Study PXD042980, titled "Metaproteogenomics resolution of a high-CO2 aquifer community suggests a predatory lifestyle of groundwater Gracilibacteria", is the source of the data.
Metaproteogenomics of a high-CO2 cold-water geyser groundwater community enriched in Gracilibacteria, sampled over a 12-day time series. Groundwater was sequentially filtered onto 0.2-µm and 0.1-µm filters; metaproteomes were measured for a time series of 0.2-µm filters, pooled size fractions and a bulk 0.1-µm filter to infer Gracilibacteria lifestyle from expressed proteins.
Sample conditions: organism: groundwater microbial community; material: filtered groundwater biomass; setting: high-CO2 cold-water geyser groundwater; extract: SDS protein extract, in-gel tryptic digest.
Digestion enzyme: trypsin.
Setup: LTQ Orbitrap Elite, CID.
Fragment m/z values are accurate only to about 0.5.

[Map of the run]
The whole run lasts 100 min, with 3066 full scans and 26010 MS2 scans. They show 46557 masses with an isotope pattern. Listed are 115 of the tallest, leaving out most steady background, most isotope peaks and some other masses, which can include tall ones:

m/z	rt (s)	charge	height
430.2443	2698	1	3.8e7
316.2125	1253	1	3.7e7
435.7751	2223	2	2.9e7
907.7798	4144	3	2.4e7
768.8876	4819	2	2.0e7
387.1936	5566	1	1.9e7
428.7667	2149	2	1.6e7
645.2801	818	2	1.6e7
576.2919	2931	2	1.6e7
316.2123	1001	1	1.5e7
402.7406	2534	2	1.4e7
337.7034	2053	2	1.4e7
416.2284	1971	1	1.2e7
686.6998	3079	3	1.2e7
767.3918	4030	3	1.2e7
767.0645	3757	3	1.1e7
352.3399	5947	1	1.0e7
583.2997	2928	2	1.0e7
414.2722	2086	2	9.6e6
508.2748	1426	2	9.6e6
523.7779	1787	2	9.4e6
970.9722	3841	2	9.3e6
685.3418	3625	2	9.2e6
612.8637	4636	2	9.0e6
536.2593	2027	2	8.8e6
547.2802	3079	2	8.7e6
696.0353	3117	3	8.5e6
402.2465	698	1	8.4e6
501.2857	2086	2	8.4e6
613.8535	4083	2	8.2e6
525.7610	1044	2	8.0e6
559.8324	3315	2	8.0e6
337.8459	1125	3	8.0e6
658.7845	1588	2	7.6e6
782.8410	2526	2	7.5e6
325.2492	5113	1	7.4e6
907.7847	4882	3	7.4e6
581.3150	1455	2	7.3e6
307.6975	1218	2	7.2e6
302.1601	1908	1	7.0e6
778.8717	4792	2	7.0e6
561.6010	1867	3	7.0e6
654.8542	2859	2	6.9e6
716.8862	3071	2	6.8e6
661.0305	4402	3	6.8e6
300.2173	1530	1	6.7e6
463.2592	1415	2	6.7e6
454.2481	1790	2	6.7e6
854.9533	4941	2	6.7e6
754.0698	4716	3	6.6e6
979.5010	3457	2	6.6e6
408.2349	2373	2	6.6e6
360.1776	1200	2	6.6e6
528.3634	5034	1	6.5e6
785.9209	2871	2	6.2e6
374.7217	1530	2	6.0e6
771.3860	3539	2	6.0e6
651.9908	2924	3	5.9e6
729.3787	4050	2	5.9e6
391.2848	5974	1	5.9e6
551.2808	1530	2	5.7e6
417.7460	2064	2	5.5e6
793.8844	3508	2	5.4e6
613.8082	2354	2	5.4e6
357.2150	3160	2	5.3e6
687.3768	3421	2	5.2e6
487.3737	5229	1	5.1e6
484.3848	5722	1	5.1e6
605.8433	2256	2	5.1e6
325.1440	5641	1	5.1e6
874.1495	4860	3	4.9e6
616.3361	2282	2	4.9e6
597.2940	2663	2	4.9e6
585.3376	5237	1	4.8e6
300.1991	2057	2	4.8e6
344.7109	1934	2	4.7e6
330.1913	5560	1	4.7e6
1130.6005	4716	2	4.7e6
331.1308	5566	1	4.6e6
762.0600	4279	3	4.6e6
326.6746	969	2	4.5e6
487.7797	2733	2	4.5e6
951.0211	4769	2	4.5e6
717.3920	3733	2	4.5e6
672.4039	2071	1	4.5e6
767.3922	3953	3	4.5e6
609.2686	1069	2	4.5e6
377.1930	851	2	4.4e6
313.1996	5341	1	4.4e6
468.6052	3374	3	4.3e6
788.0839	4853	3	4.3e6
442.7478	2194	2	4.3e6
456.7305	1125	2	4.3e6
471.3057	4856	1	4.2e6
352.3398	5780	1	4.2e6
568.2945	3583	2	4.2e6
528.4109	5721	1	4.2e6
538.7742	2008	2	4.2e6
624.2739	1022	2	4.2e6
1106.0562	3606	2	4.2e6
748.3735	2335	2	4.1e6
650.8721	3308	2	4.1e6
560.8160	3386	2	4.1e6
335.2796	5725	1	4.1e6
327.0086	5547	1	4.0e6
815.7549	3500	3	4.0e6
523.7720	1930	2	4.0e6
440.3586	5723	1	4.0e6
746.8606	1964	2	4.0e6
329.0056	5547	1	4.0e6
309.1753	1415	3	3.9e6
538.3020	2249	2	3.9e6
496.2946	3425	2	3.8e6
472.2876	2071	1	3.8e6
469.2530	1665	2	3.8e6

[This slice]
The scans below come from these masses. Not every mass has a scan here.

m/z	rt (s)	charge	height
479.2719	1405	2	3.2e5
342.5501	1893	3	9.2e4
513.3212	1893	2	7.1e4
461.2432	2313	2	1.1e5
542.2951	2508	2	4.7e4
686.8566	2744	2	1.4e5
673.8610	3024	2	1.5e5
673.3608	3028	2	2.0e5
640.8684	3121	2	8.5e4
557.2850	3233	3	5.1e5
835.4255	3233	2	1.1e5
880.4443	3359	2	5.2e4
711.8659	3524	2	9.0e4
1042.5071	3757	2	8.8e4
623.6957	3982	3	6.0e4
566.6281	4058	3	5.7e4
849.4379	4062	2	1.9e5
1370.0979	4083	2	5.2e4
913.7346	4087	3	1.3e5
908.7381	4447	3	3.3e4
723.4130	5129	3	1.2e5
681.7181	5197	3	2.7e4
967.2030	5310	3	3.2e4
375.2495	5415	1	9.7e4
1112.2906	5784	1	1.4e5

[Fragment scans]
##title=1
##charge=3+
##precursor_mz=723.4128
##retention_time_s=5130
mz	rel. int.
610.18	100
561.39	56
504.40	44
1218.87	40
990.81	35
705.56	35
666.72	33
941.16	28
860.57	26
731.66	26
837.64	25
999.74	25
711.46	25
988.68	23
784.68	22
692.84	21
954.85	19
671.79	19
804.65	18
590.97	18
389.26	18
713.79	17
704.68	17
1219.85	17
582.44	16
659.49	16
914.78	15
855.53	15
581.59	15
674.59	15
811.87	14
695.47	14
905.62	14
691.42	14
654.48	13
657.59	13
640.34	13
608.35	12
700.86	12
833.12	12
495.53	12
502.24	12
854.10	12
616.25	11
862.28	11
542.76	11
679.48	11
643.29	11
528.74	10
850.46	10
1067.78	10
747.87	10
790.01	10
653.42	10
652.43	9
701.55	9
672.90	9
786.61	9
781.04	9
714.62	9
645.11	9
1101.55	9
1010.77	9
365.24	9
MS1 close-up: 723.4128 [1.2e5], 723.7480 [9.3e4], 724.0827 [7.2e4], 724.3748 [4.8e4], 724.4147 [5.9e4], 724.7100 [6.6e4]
Explained peaks: 389.26 y3, 504.40 y4, 561.39 y5, 590.97 b13++, 653.42 b8-H2O, 657.59 y12++ or y6-NH3, 674.59 y6, 731.66 y7, 784.68 b9, 804.65 b17++, 833.12 b18++, 837.64 b10-H2O, 855.53 b10, 860.57 y8, 914.78 y18++, 941.16 b20++ or y19-H2O++, 954.85 b11, 988.68 y9, 990.81 y20-H2O++, 999.74 y20++, 1067.78 b12, 1101.55 y10
ID: GIVASTAALAVLLQEGIGDTIR (prob. 99%)

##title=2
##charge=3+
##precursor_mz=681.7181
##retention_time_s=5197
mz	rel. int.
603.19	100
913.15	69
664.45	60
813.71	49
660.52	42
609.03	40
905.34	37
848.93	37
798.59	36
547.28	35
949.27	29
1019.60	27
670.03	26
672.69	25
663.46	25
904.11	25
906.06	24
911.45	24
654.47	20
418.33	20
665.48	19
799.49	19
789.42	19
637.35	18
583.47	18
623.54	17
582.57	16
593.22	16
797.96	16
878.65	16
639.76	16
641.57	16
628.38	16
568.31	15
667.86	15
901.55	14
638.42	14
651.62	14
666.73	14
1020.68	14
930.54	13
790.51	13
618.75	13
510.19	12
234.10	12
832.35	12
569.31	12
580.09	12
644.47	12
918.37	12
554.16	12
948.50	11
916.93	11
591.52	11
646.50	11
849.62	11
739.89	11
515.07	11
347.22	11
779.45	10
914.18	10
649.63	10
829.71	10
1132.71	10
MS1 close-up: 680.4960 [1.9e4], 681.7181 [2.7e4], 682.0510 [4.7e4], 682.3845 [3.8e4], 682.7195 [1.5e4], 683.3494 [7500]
Explained peaks: 234.10 y2, 347.22 y3, 418.33 y4, 547.28 y5, 623.54 y11++, 628.38 b7, 660.52 y6, 779.45 y15++, 789.42 y7, 798.59 b9, 799.49 b9 13C, 813.71 b16++, 848.93 b17++, 901.55 y8-NH3, 905.34 b18++, 911.45 b10, 913.15 y18++, 918.37 y8, 948.50 y19++, 1019.60 y9, 1020.68 y9 13C, 1132.71 y10
ID: FAPVAAAGILLTEELEALSK (prob. 99%)

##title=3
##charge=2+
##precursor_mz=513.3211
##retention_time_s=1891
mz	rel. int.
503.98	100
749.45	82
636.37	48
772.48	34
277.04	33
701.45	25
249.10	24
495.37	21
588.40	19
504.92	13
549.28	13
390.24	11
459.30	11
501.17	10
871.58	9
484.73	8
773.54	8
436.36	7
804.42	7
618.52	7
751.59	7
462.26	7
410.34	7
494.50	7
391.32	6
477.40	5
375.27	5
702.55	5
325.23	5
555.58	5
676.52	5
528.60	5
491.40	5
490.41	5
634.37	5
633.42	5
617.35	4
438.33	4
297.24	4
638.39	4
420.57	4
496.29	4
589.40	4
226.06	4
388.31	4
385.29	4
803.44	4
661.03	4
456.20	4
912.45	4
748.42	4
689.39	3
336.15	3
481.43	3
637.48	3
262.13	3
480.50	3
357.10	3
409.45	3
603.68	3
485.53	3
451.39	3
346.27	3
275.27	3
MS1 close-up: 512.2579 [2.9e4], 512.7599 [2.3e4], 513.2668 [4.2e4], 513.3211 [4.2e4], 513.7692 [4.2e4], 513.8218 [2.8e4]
Explained peaks: 226.06 a3, 275.27 y2, 297.24 a4, 325.23 b4, 388.31 y3, 438.33 b5, 459.30 y4, 484.73 y9++, 503.98 precursor-H2O++, 549.28 b6-H2O, 588.40 y5, 589.40 y5 13C, 638.39 b7, 701.45 y6, 702.55 y6 13C, 772.48 y7, 773.54 y7 13C, 871.58 y8
ID: GPVAIEAIKK (prob. 99%)

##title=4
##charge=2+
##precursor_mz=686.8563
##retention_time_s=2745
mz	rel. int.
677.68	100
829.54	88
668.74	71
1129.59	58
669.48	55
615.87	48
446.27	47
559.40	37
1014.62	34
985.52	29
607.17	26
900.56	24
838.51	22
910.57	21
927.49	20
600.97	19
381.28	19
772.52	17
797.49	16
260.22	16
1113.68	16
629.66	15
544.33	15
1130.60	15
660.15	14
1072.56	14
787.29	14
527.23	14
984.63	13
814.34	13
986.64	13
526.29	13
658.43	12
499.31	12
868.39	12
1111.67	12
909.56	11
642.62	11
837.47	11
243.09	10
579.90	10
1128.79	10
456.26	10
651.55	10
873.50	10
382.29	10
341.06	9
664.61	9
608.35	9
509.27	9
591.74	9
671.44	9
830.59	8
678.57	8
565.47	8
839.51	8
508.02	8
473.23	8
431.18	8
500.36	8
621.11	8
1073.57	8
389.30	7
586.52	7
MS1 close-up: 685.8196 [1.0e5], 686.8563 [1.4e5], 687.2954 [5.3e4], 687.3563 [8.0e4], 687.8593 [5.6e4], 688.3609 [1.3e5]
Explained peaks: 260.22 y2, 389.30 y3, 446.27 y4, 456.26 b5-NH3, 473.23 b5, 508.02 y10++, 526.29 b6-H2O, 527.23 b6-NH3, 544.33 b6, 559.40 y5, 565.47 y11++, 615.87 y12++, 651.55 y13++, 658.43 y6, 677.68 precursor-H2O++, 772.52 y7, 814.34 b9, 829.54 y8, 830.59 y8 13C, 900.56 y9, 909.56 b10-H2O, 910.57 b10-NH3, 927.49 b10, 984.63 b11, 1014.62 y10, 1111.67 y11-H2O, 1113.68 b12, 1129.59 y11, 1130.60 y11 13C
ID: AATDNAGNVIGELK (prob. 99%)

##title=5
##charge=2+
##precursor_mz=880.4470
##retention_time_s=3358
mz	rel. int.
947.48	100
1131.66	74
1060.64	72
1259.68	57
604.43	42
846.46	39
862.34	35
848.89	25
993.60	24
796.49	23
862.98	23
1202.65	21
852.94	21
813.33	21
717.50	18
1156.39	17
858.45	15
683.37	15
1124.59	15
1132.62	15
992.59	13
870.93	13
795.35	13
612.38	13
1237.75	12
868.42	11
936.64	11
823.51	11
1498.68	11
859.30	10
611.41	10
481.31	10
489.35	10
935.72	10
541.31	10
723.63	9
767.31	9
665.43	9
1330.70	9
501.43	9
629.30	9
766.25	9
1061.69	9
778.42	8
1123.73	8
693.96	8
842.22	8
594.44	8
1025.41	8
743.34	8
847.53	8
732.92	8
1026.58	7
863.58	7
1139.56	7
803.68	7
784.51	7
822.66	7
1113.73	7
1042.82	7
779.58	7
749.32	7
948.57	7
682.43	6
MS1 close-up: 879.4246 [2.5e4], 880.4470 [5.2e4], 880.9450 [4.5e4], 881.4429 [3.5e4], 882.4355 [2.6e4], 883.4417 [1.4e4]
Explained peaks: 489.35 y4, 541.31 b5-NH3, 629.30 a6, 717.50 y6, 795.35 b7-H2O, 796.49 b7-NH3, 813.33 b7, 846.46 y7, 847.53 y7 13C, 947.48 y8, 948.57 y8 13C, 1025.41 b9-H2O, 1124.59 b10-H2O, 1202.65 y10, 1498.68 b13
ID: EADKNVRTEVENISR (prob. 75%); or LSDNAGATLAEIDQVSR (prob. 5%); or anything else (prob. 20%)

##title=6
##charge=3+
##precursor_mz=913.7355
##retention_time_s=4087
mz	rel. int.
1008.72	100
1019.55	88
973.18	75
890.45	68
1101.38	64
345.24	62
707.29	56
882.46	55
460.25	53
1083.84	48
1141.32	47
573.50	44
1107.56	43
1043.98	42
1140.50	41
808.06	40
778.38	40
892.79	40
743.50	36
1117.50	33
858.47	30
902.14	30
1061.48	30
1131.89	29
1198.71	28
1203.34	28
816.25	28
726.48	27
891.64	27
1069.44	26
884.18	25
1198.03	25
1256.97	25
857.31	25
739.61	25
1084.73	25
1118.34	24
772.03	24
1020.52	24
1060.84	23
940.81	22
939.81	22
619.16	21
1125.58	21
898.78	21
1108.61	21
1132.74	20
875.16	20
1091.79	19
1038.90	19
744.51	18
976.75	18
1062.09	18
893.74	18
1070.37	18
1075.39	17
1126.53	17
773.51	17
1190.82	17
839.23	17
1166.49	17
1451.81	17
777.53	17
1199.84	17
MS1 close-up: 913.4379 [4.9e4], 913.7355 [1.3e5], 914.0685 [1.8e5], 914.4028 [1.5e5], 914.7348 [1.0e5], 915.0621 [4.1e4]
Explained peaks: 345.24 y3, 460.25 y4, 573.50 y5, 707.29 b7-NH3, 726.48 y13++ or y7-NH3, 743.50 y7, 744.51 y7 13C, 778.38 b8-NH3, 808.06 y14++, 858.47 y15++, 890.45 y8, 891.64 y8 13C, 973.18 y17++, 1008.72 y18++, 1019.55 y9, 1020.52 y9 13C, 1043.98 y19++, 1083.84 b20++, 1101.38 y20++, 1125.58 b11, 1126.53 b11 13C, 1140.50 b21++, 1198.03 b22++, 1203.34 y22++, 1451.81 y13
ID: GNYGFNAANDTYGDM[Oxidation]IEM[Oxidation]GILDPTK (prob. 99%)

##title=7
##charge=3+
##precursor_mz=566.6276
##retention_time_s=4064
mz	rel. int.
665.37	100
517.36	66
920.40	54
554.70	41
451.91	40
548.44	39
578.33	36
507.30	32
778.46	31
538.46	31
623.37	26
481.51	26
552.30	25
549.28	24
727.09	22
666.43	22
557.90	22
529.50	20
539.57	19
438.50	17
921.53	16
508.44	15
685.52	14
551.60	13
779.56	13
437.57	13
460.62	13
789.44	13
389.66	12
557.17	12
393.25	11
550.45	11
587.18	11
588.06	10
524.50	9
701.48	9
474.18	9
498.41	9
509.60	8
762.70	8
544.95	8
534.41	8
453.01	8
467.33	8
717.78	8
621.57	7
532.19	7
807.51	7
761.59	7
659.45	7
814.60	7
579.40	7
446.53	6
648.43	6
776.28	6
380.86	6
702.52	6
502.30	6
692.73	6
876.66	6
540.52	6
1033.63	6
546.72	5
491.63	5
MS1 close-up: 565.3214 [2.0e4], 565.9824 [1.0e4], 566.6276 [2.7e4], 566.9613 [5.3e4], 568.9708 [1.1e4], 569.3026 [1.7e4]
Explained peaks: 380.86 y7-H2O++, 389.66 y7++, 393.25 y3, 446.53 y8++, 451.91 b8-H2O++, 507.30 y4, 508.44 y4 13C, 517.36 b9++, 529.50 y10-H2O++, 538.46 y10++, 552.30 b4, 578.33 y5, 579.40 y5 13C, 623.37 b5, 648.43 y6-NH3, 665.37 y6, 666.43 y6 13C, 685.52 y13-H2O++, 727.09 b13++, 762.70 b14++, 778.46 y7, 779.56 y7 13C, 789.44 b7-H2O, 807.51 b7, 920.40 b8, 921.53 b8 13C, 1033.63 b9
ID: M[Oxidation]YQIAPSILSANFAR (prob. 99%)

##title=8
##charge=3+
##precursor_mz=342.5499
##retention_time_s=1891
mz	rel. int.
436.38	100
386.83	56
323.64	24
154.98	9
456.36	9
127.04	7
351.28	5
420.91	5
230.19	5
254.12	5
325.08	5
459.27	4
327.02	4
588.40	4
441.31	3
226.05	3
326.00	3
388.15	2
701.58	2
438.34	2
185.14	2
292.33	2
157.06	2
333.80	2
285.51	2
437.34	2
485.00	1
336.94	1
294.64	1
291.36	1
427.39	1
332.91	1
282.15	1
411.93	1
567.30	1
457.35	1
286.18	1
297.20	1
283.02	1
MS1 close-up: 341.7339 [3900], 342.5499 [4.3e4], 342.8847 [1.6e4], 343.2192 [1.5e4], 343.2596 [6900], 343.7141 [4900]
The same neutral mass as scan 3, at another charge and at about the same time. Recurring here: scan 3's b4, y3, y4 and y5.
Explained peaks: 127.04 a2, 154.98 b2, 226.05 a3, 230.19 y4++, 254.12 b3, 323.64 y9+++, 325.08 b4, 351.28 y6++, 386.83 y7++, 388.15 y3, 436.38 y8++, 441.31 y4-H2O, 459.27 y4, 588.40 y5
ID: GPVAIEAIKK (prob. 99%)

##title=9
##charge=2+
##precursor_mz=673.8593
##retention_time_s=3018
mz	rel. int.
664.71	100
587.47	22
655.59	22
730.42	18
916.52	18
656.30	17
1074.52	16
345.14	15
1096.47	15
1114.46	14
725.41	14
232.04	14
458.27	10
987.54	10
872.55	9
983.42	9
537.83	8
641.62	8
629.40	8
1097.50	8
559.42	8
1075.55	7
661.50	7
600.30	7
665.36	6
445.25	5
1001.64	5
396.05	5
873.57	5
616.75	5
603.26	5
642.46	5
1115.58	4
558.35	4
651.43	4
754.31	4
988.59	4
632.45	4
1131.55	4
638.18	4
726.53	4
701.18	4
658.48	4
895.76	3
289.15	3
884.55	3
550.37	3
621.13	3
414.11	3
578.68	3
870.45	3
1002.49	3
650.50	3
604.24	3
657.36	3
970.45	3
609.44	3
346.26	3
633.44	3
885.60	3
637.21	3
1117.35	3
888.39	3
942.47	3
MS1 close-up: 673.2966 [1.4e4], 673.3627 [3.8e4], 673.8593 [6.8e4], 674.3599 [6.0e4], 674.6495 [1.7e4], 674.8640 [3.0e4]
Explained peaks: 232.04 y2, 345.14 y3, 458.27 y4, 537.83 y10++, 587.47 y11++, 603.26 b6-H2O, 621.13 b6, 651.43 y6-NH3, 664.71 precursor-H2O++, 725.41 y7, 726.53 y7 13C, 870.45 b9-H2O, 872.55 y8, 873.57 y8 13C, 888.39 b9, 970.45 y9-NH3, 983.42 b10-H2O, 987.54 y9, 988.59 y9 13C, 1074.52 y10, 1075.55 y10 13C, 1096.47 b11-H2O, 1097.50 b11-H2O 13C, 1114.46 b11, 1115.58 b11 13C
ID: ATVSDM[Oxidation]GPLLLGR picked at isotope +1 (prob. 99%)

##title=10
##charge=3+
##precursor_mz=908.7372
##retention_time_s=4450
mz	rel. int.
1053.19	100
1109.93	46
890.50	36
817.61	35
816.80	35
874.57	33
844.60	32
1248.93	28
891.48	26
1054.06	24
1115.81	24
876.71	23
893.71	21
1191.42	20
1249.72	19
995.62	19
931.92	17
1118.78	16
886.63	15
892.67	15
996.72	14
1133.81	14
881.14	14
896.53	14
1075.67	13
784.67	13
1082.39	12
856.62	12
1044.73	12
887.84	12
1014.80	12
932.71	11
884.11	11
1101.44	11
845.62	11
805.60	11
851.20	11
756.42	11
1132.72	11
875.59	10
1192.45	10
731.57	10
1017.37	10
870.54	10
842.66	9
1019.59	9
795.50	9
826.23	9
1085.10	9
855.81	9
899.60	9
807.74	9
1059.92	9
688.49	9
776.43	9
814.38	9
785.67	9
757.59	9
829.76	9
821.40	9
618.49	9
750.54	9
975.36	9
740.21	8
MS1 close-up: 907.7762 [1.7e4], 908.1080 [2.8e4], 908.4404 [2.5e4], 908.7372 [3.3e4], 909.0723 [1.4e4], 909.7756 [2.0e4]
Explained peaks: 890.50 y8, 1019.59 y9 or b19++, 1132.72 y10 or b21++
ID: GNYGFNAANDTYGDMIEM[Oxidation]GILDPTK picked at isotope +1 (prob. 50%); or GNYGFNAANDTYGDM[Oxidation]IEMGILDPTK picked at isotope +1 (prob. 10%); or anything else (prob. 40%)
The doubt is over which residue is modified.

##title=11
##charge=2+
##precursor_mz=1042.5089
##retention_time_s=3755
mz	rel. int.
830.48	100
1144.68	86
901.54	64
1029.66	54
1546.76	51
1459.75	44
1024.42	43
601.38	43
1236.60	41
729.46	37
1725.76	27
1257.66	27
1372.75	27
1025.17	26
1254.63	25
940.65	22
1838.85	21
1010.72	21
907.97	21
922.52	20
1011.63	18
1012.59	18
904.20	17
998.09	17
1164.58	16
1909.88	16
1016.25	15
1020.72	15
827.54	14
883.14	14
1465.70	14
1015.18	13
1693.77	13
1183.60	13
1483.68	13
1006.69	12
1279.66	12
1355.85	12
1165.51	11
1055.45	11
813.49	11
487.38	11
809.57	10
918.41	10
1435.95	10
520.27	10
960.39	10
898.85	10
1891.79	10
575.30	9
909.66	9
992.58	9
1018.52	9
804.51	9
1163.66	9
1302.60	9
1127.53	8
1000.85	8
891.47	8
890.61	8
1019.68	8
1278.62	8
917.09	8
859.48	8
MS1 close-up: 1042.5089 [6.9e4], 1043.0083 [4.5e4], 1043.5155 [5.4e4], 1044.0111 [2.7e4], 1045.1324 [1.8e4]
Explained peaks: 487.38 y4, 520.27 b5-H2O, 601.38 y5, 729.46 y6, 813.49 y7-NH3, 827.54 b8, 830.48 y7, 883.14 y16++, 901.54 y8, 909.66 y17-H2O++, 918.41 y17++, 922.52 b9-H2O, 1029.66 y9, 1055.45 b10, 1144.68 y10, 1183.60 b11, 1236.60 b12-H2O, 1254.63 b12, 1257.66 y11, 1372.75 y12, 1459.75 y13, 1465.70 b14-H2O, 1483.68 b14, 1546.76 y14, 1693.77 y15, 1725.76 b16, 1838.85 b17, 1909.88 b18
ID: TFAAFSSDLDQATQNQLAR (prob. 99%)

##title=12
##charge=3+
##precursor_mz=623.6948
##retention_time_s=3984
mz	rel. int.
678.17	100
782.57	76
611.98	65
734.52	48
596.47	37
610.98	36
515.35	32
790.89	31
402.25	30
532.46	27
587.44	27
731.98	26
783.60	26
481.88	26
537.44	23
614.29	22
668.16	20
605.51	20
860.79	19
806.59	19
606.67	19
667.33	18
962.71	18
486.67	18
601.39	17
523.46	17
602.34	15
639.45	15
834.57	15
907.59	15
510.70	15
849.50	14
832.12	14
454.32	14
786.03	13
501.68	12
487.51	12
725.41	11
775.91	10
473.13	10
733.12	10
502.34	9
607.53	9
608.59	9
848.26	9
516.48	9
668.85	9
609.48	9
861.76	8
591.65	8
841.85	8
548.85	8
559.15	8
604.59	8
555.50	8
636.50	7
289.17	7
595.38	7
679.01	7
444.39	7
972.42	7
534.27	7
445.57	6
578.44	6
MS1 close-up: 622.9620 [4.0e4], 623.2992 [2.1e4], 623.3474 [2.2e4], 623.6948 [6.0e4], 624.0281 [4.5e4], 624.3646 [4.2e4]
Explained peaks: 289.17 y2, 402.25 y3, 481.88 b10++, 510.70 y8++, 515.35 y4, 516.48 y4 13C, 532.46 b11++, 596.47 b12++, 639.45 b7, 678.17 b13++ or y5, 734.52 b14++, 790.89 b15++, 806.59 y6, 848.26 b16++, 849.50 b9, 907.59 y7, 962.71 b10
ID: GATGRPVPLLTQYLINR (prob. 99%)

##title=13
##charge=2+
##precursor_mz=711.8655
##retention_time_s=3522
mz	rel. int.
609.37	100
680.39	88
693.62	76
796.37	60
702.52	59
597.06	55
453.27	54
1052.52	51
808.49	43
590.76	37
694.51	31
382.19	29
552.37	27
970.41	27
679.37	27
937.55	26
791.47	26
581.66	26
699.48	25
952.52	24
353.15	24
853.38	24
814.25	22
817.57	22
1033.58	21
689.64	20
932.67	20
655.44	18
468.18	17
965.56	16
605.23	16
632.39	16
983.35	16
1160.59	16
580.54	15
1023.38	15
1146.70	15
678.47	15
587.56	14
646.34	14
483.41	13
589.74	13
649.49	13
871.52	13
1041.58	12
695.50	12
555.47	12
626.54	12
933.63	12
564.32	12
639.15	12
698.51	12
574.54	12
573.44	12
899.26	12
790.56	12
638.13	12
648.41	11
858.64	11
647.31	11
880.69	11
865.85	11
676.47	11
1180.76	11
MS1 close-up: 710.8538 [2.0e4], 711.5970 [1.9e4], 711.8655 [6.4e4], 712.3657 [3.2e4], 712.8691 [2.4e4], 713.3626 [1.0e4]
Explained peaks: 353.15 b3-H2O, 382.19 y3, 453.27 y4, 468.18 b4-H2O, 552.37 y5, 590.76 y11++, 609.37 y6, 680.39 y7, 702.52 precursor-H2O++, 791.47 y8-NH3, 796.37 b7-H2O, 808.49 y8, 814.25 b7, 853.38 b8-H2O, 937.55 y9, 952.52 b9-H2O, 970.41 b9, 1023.38 b10-H2O, 1041.58 b10, 1052.52 y10, 1160.59 b11-H2O
ID: ELQDEQAGVAHLL (prob. 99%)

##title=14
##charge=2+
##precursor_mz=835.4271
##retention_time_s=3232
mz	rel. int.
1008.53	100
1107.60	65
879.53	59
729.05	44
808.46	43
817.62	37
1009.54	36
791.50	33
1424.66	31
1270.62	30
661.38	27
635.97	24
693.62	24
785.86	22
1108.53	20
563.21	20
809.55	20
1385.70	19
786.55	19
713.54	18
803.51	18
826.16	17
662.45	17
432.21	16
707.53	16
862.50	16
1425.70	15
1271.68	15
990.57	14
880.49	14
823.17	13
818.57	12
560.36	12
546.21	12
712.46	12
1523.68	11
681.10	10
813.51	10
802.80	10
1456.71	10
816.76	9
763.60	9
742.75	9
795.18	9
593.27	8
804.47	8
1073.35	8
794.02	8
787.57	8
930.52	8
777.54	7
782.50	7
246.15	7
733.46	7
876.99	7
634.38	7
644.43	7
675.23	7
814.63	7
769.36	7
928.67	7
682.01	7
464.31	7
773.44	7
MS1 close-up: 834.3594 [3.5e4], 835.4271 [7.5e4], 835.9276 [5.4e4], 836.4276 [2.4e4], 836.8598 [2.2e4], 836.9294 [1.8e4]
Explained peaks: 246.15 y2, 432.21 y4, 546.21 b5-NH3, 560.36 y5, 563.21 b5, 634.38 a6, 635.97 y11++, 661.38 y6, 693.62 y12++, 729.05 y13++, 773.44 b7-H2O, 785.86 y14++, 791.50 b7, 808.46 y7, 809.55 y7 13C, 862.50 y8-NH3 or b8, 879.53 y8, 880.49 y8 13C, 990.57 y9-H2O, 1008.53 y9, 1107.60 y10, 1108.53 y10 13C, 1270.62 y11, 1271.68 y11 13C, 1385.70 y12, 1424.66 b13, 1425.70 b13 13C, 1456.71 y13, 1523.68 b14
ID: VNADYVEAFTKGEVK (prob. 99%)

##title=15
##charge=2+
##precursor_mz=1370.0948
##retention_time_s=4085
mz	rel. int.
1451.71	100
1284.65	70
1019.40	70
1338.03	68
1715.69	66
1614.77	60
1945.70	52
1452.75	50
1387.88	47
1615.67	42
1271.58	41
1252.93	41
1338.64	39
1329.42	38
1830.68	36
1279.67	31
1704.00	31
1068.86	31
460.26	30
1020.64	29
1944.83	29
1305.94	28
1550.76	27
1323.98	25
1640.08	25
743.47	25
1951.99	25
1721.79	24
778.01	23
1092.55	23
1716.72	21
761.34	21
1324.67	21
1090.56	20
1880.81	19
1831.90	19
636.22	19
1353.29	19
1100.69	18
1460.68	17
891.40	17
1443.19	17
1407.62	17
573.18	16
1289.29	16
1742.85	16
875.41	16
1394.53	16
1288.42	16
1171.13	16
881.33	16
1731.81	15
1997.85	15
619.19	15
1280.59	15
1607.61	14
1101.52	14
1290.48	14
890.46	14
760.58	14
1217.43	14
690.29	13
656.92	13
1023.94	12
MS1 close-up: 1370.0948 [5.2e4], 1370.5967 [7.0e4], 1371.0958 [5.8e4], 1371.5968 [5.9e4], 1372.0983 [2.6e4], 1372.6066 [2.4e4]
The same neutral mass as scan 6, at another charge and at about the same time. The peaks in common include scan 6's y4, y5, y7, y8, y9 and y13.
Explained peaks: 460.26 y4, 573.18 y5, 636.22 b6-NH3, 743.47 y7, 881.33 a9, 890.46 y8, 891.40 b9-H2O, 1019.40 y9, 1279.67 y11, 1280.59 y11 13C, 1284.65 y23++, 1288.42 b12, 1289.29 b12 13C, 1394.53 y12, 1451.71 y13, 1452.75 y13 13C, 1460.68 b14, 1607.61 b15, 1614.77 y14, 1615.67 y14 13C, 1715.69 y15, 1716.72 y15 13C, 1830.68 y16, 1944.83 y17, 1997.85 y18-H2O
ID: GNYGFNAANDTYGDM[Oxidation]IEM[Oxidation]GILDPTK (prob. 99%)

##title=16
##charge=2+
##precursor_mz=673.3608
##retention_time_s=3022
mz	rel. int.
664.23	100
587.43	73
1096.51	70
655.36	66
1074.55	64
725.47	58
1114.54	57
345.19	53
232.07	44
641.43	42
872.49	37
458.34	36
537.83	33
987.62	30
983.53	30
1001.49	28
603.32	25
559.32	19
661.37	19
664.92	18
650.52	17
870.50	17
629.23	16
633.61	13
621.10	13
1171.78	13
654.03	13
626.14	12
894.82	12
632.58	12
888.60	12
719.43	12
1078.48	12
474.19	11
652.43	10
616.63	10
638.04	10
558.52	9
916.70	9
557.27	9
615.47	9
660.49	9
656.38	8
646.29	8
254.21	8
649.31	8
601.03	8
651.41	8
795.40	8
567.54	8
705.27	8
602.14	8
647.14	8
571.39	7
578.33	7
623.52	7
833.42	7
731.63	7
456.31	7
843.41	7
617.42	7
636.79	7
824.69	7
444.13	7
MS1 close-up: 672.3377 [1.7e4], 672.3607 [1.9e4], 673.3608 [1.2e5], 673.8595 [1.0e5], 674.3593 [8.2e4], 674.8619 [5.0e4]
Explained peaks: 232.07 y2, 254.21 b3-H2O, 345.19 y3, 456.31 b5-H2O, 458.34 y4, 474.19 b5, 537.83 y10++, 571.39 y5, 578.33 y11-H2O++, 587.43 y11++, 603.32 b6-H2O, 621.10 b6, 638.04 y12++, 664.23 precursor-H2O++, 725.47 y7, 872.49 y8, 983.53 b10-H2O, 987.62 y9, 1001.49 b10, 1074.55 y10, 1096.51 b11-H2O, 1114.54 b11
ID: ATVSDM[Oxidation]GPLLLGR (prob. 99%)

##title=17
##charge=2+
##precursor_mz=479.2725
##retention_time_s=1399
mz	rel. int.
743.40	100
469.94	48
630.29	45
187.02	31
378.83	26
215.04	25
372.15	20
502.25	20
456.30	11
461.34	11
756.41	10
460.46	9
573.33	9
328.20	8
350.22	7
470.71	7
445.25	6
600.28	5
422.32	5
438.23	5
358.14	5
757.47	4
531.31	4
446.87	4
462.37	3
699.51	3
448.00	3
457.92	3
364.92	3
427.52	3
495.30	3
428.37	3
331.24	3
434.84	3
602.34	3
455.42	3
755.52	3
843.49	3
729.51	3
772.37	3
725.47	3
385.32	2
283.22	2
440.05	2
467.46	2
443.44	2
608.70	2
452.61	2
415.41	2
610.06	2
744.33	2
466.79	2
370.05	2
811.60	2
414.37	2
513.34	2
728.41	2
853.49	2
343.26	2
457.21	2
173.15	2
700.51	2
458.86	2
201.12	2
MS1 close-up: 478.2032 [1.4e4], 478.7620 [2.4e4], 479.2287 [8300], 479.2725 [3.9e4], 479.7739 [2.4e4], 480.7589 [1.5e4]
Explained peaks: 187.02 a2, 215.04 b2, 328.20 b3, 358.14 y3, 372.15 y8++, 385.32 b4, 438.23 b5-H2O, 445.25 y4, 456.30 b5, 457.21 b5 13C, 469.94 precursor-H2O++, 495.30 b6-H2O, 502.25 y5, 513.34 b6, 573.33 y6, 600.28 b7, 630.29 y7, 725.47 y8-H2O, 743.40 y8, 744.33 y8 13C
ID: TIIGAGSPNK (prob. 99%)

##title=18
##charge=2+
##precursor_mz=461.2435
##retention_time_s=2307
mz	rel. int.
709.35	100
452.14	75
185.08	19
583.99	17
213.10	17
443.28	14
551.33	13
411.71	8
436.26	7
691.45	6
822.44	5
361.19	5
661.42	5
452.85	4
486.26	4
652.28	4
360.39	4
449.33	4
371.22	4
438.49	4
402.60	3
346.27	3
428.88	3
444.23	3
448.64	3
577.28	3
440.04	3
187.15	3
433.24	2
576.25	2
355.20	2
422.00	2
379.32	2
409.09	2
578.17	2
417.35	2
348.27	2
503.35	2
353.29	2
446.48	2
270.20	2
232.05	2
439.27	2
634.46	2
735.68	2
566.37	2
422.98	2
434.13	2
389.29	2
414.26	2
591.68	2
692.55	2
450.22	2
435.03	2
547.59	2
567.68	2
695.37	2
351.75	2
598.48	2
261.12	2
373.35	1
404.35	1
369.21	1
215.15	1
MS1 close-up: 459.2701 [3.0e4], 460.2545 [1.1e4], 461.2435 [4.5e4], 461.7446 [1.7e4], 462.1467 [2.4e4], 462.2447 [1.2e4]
Explained peaks: 185.08 a2, 213.10 b2, 355.20 y7++, 361.19 y3-H2O, 371.22 b4, 379.32 y3, 411.71 y8++, 436.26 y4, 452.14 precursor-H2O++, 486.26 b5, 551.33 y5, 652.28 y6, 709.35 y7, 822.44 y8
ID: VLGTDGFGR (prob. 95%)

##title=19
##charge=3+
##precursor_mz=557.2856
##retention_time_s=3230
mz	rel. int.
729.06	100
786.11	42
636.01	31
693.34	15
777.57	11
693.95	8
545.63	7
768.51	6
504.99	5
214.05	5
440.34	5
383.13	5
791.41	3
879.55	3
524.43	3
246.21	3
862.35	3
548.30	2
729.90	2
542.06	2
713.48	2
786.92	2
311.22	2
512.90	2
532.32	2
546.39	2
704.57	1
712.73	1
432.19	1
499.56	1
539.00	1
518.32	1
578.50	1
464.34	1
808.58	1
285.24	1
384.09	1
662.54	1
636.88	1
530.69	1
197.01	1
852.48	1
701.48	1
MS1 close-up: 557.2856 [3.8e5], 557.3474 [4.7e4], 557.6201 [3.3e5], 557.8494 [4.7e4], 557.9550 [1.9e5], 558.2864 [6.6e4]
Same neutral mass as scan 14, at another charge and at about the same time. The peaks in common include that scan's b7, y2, y8, y11++, y12++, y13++ and y14++.
Explained peaks: 214.05 b2, 246.21 y2, 383.13 b4-NH3, 384.09 b4-NH3 13C, 440.34 y8++, 504.99 y9++, 524.43 y14+++, 636.01 y11++, 693.34 y12++, 729.06 y13++, 777.57 y14-NH3++, 786.11 y14++, 791.41 b7, 862.35 b8, 879.55 y8
ID: VNADYVEAFTKGEVK (prob. 99%)

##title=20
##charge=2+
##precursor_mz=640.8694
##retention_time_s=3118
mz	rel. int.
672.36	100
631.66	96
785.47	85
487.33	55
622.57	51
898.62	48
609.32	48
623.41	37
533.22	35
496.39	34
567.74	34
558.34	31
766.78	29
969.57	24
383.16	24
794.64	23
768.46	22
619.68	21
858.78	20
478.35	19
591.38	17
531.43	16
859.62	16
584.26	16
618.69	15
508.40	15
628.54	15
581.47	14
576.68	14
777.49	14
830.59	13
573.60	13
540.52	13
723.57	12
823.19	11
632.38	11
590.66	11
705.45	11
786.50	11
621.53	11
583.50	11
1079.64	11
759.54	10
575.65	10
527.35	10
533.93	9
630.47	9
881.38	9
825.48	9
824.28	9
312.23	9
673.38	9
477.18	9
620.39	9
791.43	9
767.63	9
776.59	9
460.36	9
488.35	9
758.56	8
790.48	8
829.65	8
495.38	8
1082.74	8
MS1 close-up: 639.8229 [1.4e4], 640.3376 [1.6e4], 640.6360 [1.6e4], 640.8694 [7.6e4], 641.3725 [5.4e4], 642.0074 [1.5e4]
Explained peaks: 312.23 b3, 383.16 b4, 478.35 b5-H2O, 487.33 y5, 488.35 y5 13C, 496.39 b5, 558.34 y6, 581.47 a6 or y12-H2O++, 591.38 b6-H2O, 609.32 b6, 631.66 precursor-H2O++, 672.36 y7, 673.38 y7 13C, 705.45 b7-H2O, 723.57 b7, 768.46 y8-NH3, 776.59 b8-H2O, 777.49 b8-NH3, 785.47 y8, 786.50 y8 13C, 794.64 b8, 898.62 y9, 969.57 y10, 1082.74 y11
ID: TPLALINAPASGR (prob. 99%)

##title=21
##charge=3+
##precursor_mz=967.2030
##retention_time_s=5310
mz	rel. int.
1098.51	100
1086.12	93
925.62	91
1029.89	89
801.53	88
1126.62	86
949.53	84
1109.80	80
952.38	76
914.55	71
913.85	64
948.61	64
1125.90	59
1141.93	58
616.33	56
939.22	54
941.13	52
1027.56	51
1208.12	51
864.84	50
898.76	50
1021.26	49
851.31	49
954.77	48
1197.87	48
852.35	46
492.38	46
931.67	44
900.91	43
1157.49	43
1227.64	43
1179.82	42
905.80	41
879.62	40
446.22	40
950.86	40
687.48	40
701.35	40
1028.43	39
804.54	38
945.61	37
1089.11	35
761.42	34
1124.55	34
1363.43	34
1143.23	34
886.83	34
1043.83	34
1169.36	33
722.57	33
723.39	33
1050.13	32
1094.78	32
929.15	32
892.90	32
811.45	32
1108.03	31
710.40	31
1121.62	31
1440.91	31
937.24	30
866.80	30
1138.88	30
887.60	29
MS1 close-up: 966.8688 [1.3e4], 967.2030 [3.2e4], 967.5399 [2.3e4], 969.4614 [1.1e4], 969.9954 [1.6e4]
Explained peaks: 446.22 y4, 616.33 y6, 687.48 y7, 801.53 y8, 900.91 b17++, 914.55 y9, 1029.89 y20++, 1086.12 y21++, 1098.51 y11, 1126.62 b11
ID: ISDIISVIDGIAFQTNILALNAAVEAAR picked at isotope +1 (prob. 85%); or anything else (prob. 15%)

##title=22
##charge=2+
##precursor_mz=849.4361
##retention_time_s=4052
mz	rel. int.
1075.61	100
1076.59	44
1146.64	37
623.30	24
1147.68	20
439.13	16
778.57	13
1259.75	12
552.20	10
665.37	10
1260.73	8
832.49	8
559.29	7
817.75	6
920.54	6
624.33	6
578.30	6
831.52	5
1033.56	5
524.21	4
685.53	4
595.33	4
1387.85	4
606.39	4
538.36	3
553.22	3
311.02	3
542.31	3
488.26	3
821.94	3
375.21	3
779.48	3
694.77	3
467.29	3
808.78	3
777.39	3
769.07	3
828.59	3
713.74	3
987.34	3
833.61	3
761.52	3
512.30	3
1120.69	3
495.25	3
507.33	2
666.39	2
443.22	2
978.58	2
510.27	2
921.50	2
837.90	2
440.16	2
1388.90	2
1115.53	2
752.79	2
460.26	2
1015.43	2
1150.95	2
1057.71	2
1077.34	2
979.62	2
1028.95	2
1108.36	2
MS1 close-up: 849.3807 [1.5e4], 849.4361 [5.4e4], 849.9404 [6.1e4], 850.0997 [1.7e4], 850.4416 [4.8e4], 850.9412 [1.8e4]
Same neutral mass as scan 7, in a different charge state and at about the same time. The peaks in common include scan 7's b5, b8, b9, y4, y5, y6, y7 and y10++.
Explained peaks: 311.02 b2, 375.21 y3-H2O, 439.13 b3, 440.16 b3 13C, 507.33 y4, 524.21 a4, 538.36 y10++, 552.20 b4, 553.22 b4 13C, 578.30 y5, 595.33 a5, 606.39 b5-NH3, 623.30 b5, 624.33 b5 13C, 665.37 y6, 666.39 y6 13C, 778.57 y7, 920.54 b8, 921.50 b8 13C, 978.58 y9, 979.62 y9 13C, 1033.56 b9, 1075.61 y10, 1076.59 y10 13C, 1120.69 b10, 1146.64 y11, 1147.68 y11 13C, 1259.75 y12, 1260.73 y12 13C, 1387.85 y13, 1388.90 y13 13C
ID: M[Oxidation]YQIAPSILSANFAR (prob. 99%)

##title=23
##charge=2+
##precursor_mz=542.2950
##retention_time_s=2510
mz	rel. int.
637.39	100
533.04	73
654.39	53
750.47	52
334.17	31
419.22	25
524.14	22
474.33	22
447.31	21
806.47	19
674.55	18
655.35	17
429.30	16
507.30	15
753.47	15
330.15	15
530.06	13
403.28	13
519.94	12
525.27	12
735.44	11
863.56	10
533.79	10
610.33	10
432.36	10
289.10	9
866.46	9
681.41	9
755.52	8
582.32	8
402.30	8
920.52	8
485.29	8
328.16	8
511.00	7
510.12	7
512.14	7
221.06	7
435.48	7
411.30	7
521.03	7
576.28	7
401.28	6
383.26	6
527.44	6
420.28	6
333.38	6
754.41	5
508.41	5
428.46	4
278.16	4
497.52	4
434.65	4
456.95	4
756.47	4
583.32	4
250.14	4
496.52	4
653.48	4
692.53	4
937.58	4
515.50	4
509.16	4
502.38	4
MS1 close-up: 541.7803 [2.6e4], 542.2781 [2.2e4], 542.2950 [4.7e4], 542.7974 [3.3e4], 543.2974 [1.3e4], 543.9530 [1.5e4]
Explained peaks: 221.06 b2, 328.16 y3-H2O, 334.17 b3, 403.28 y4, 419.22 a4, 429.30 b4-H2O, 432.36 y8++, 447.31 b4, 474.33 y5, 533.04 precursor-H2O++, 610.33 b5, 637.39 y6, 681.41 b6, 750.47 y7, 863.56 y8, 937.58 b9
ID: YGLIYAGAQK (prob. 99%)

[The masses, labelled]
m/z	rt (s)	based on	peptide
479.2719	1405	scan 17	TIIGAGSPNK
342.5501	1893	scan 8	GPVAIEAIKK
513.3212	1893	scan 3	GPVAIEAIKK
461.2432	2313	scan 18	VLGTDGFGR
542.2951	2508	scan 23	YGLIYAGAQK
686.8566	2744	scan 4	AATDNAGNVIGELK
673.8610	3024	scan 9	ATVSDM[Oxidation]GPLLLGR picked at isotope +1
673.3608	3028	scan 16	ATVSDM[Oxidation]GPLLLGR
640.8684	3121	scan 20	TPLALINAPASGR
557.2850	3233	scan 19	VNADYVEAFTKGEVK
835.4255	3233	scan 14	VNADYVEAFTKGEVK
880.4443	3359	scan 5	EADKNVRTEVENISR (uncertain)
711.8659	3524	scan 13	ELQDEQAGVAHLL
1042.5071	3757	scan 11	TFAAFSSDLDQATQNQLAR
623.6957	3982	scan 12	GATGRPVPLLTQYLINR
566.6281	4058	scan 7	M[Oxidation]YQIAPSILSANFAR
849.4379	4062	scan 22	M[Oxidation]YQIAPSILSANFAR
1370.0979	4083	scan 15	GNYGFNAANDTYGDM[Oxidation]IEM[Oxidation]GILDPTK
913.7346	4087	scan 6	GNYGFNAANDTYGDM[Oxidation]IEM[Oxidation]GILDPTK
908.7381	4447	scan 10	GNYGFNAANDTYGDMIEM[Oxidation]GILDPTK picked at isotope +1 (only a guess)
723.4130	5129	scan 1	GIVASTAALAVLLQEGIGDTIR
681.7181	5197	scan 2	FAPVAAAGILLTEELEALSK
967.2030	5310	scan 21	ISDIISVIDGIAFQTNILALNAAVEAAR picked at isotope +1
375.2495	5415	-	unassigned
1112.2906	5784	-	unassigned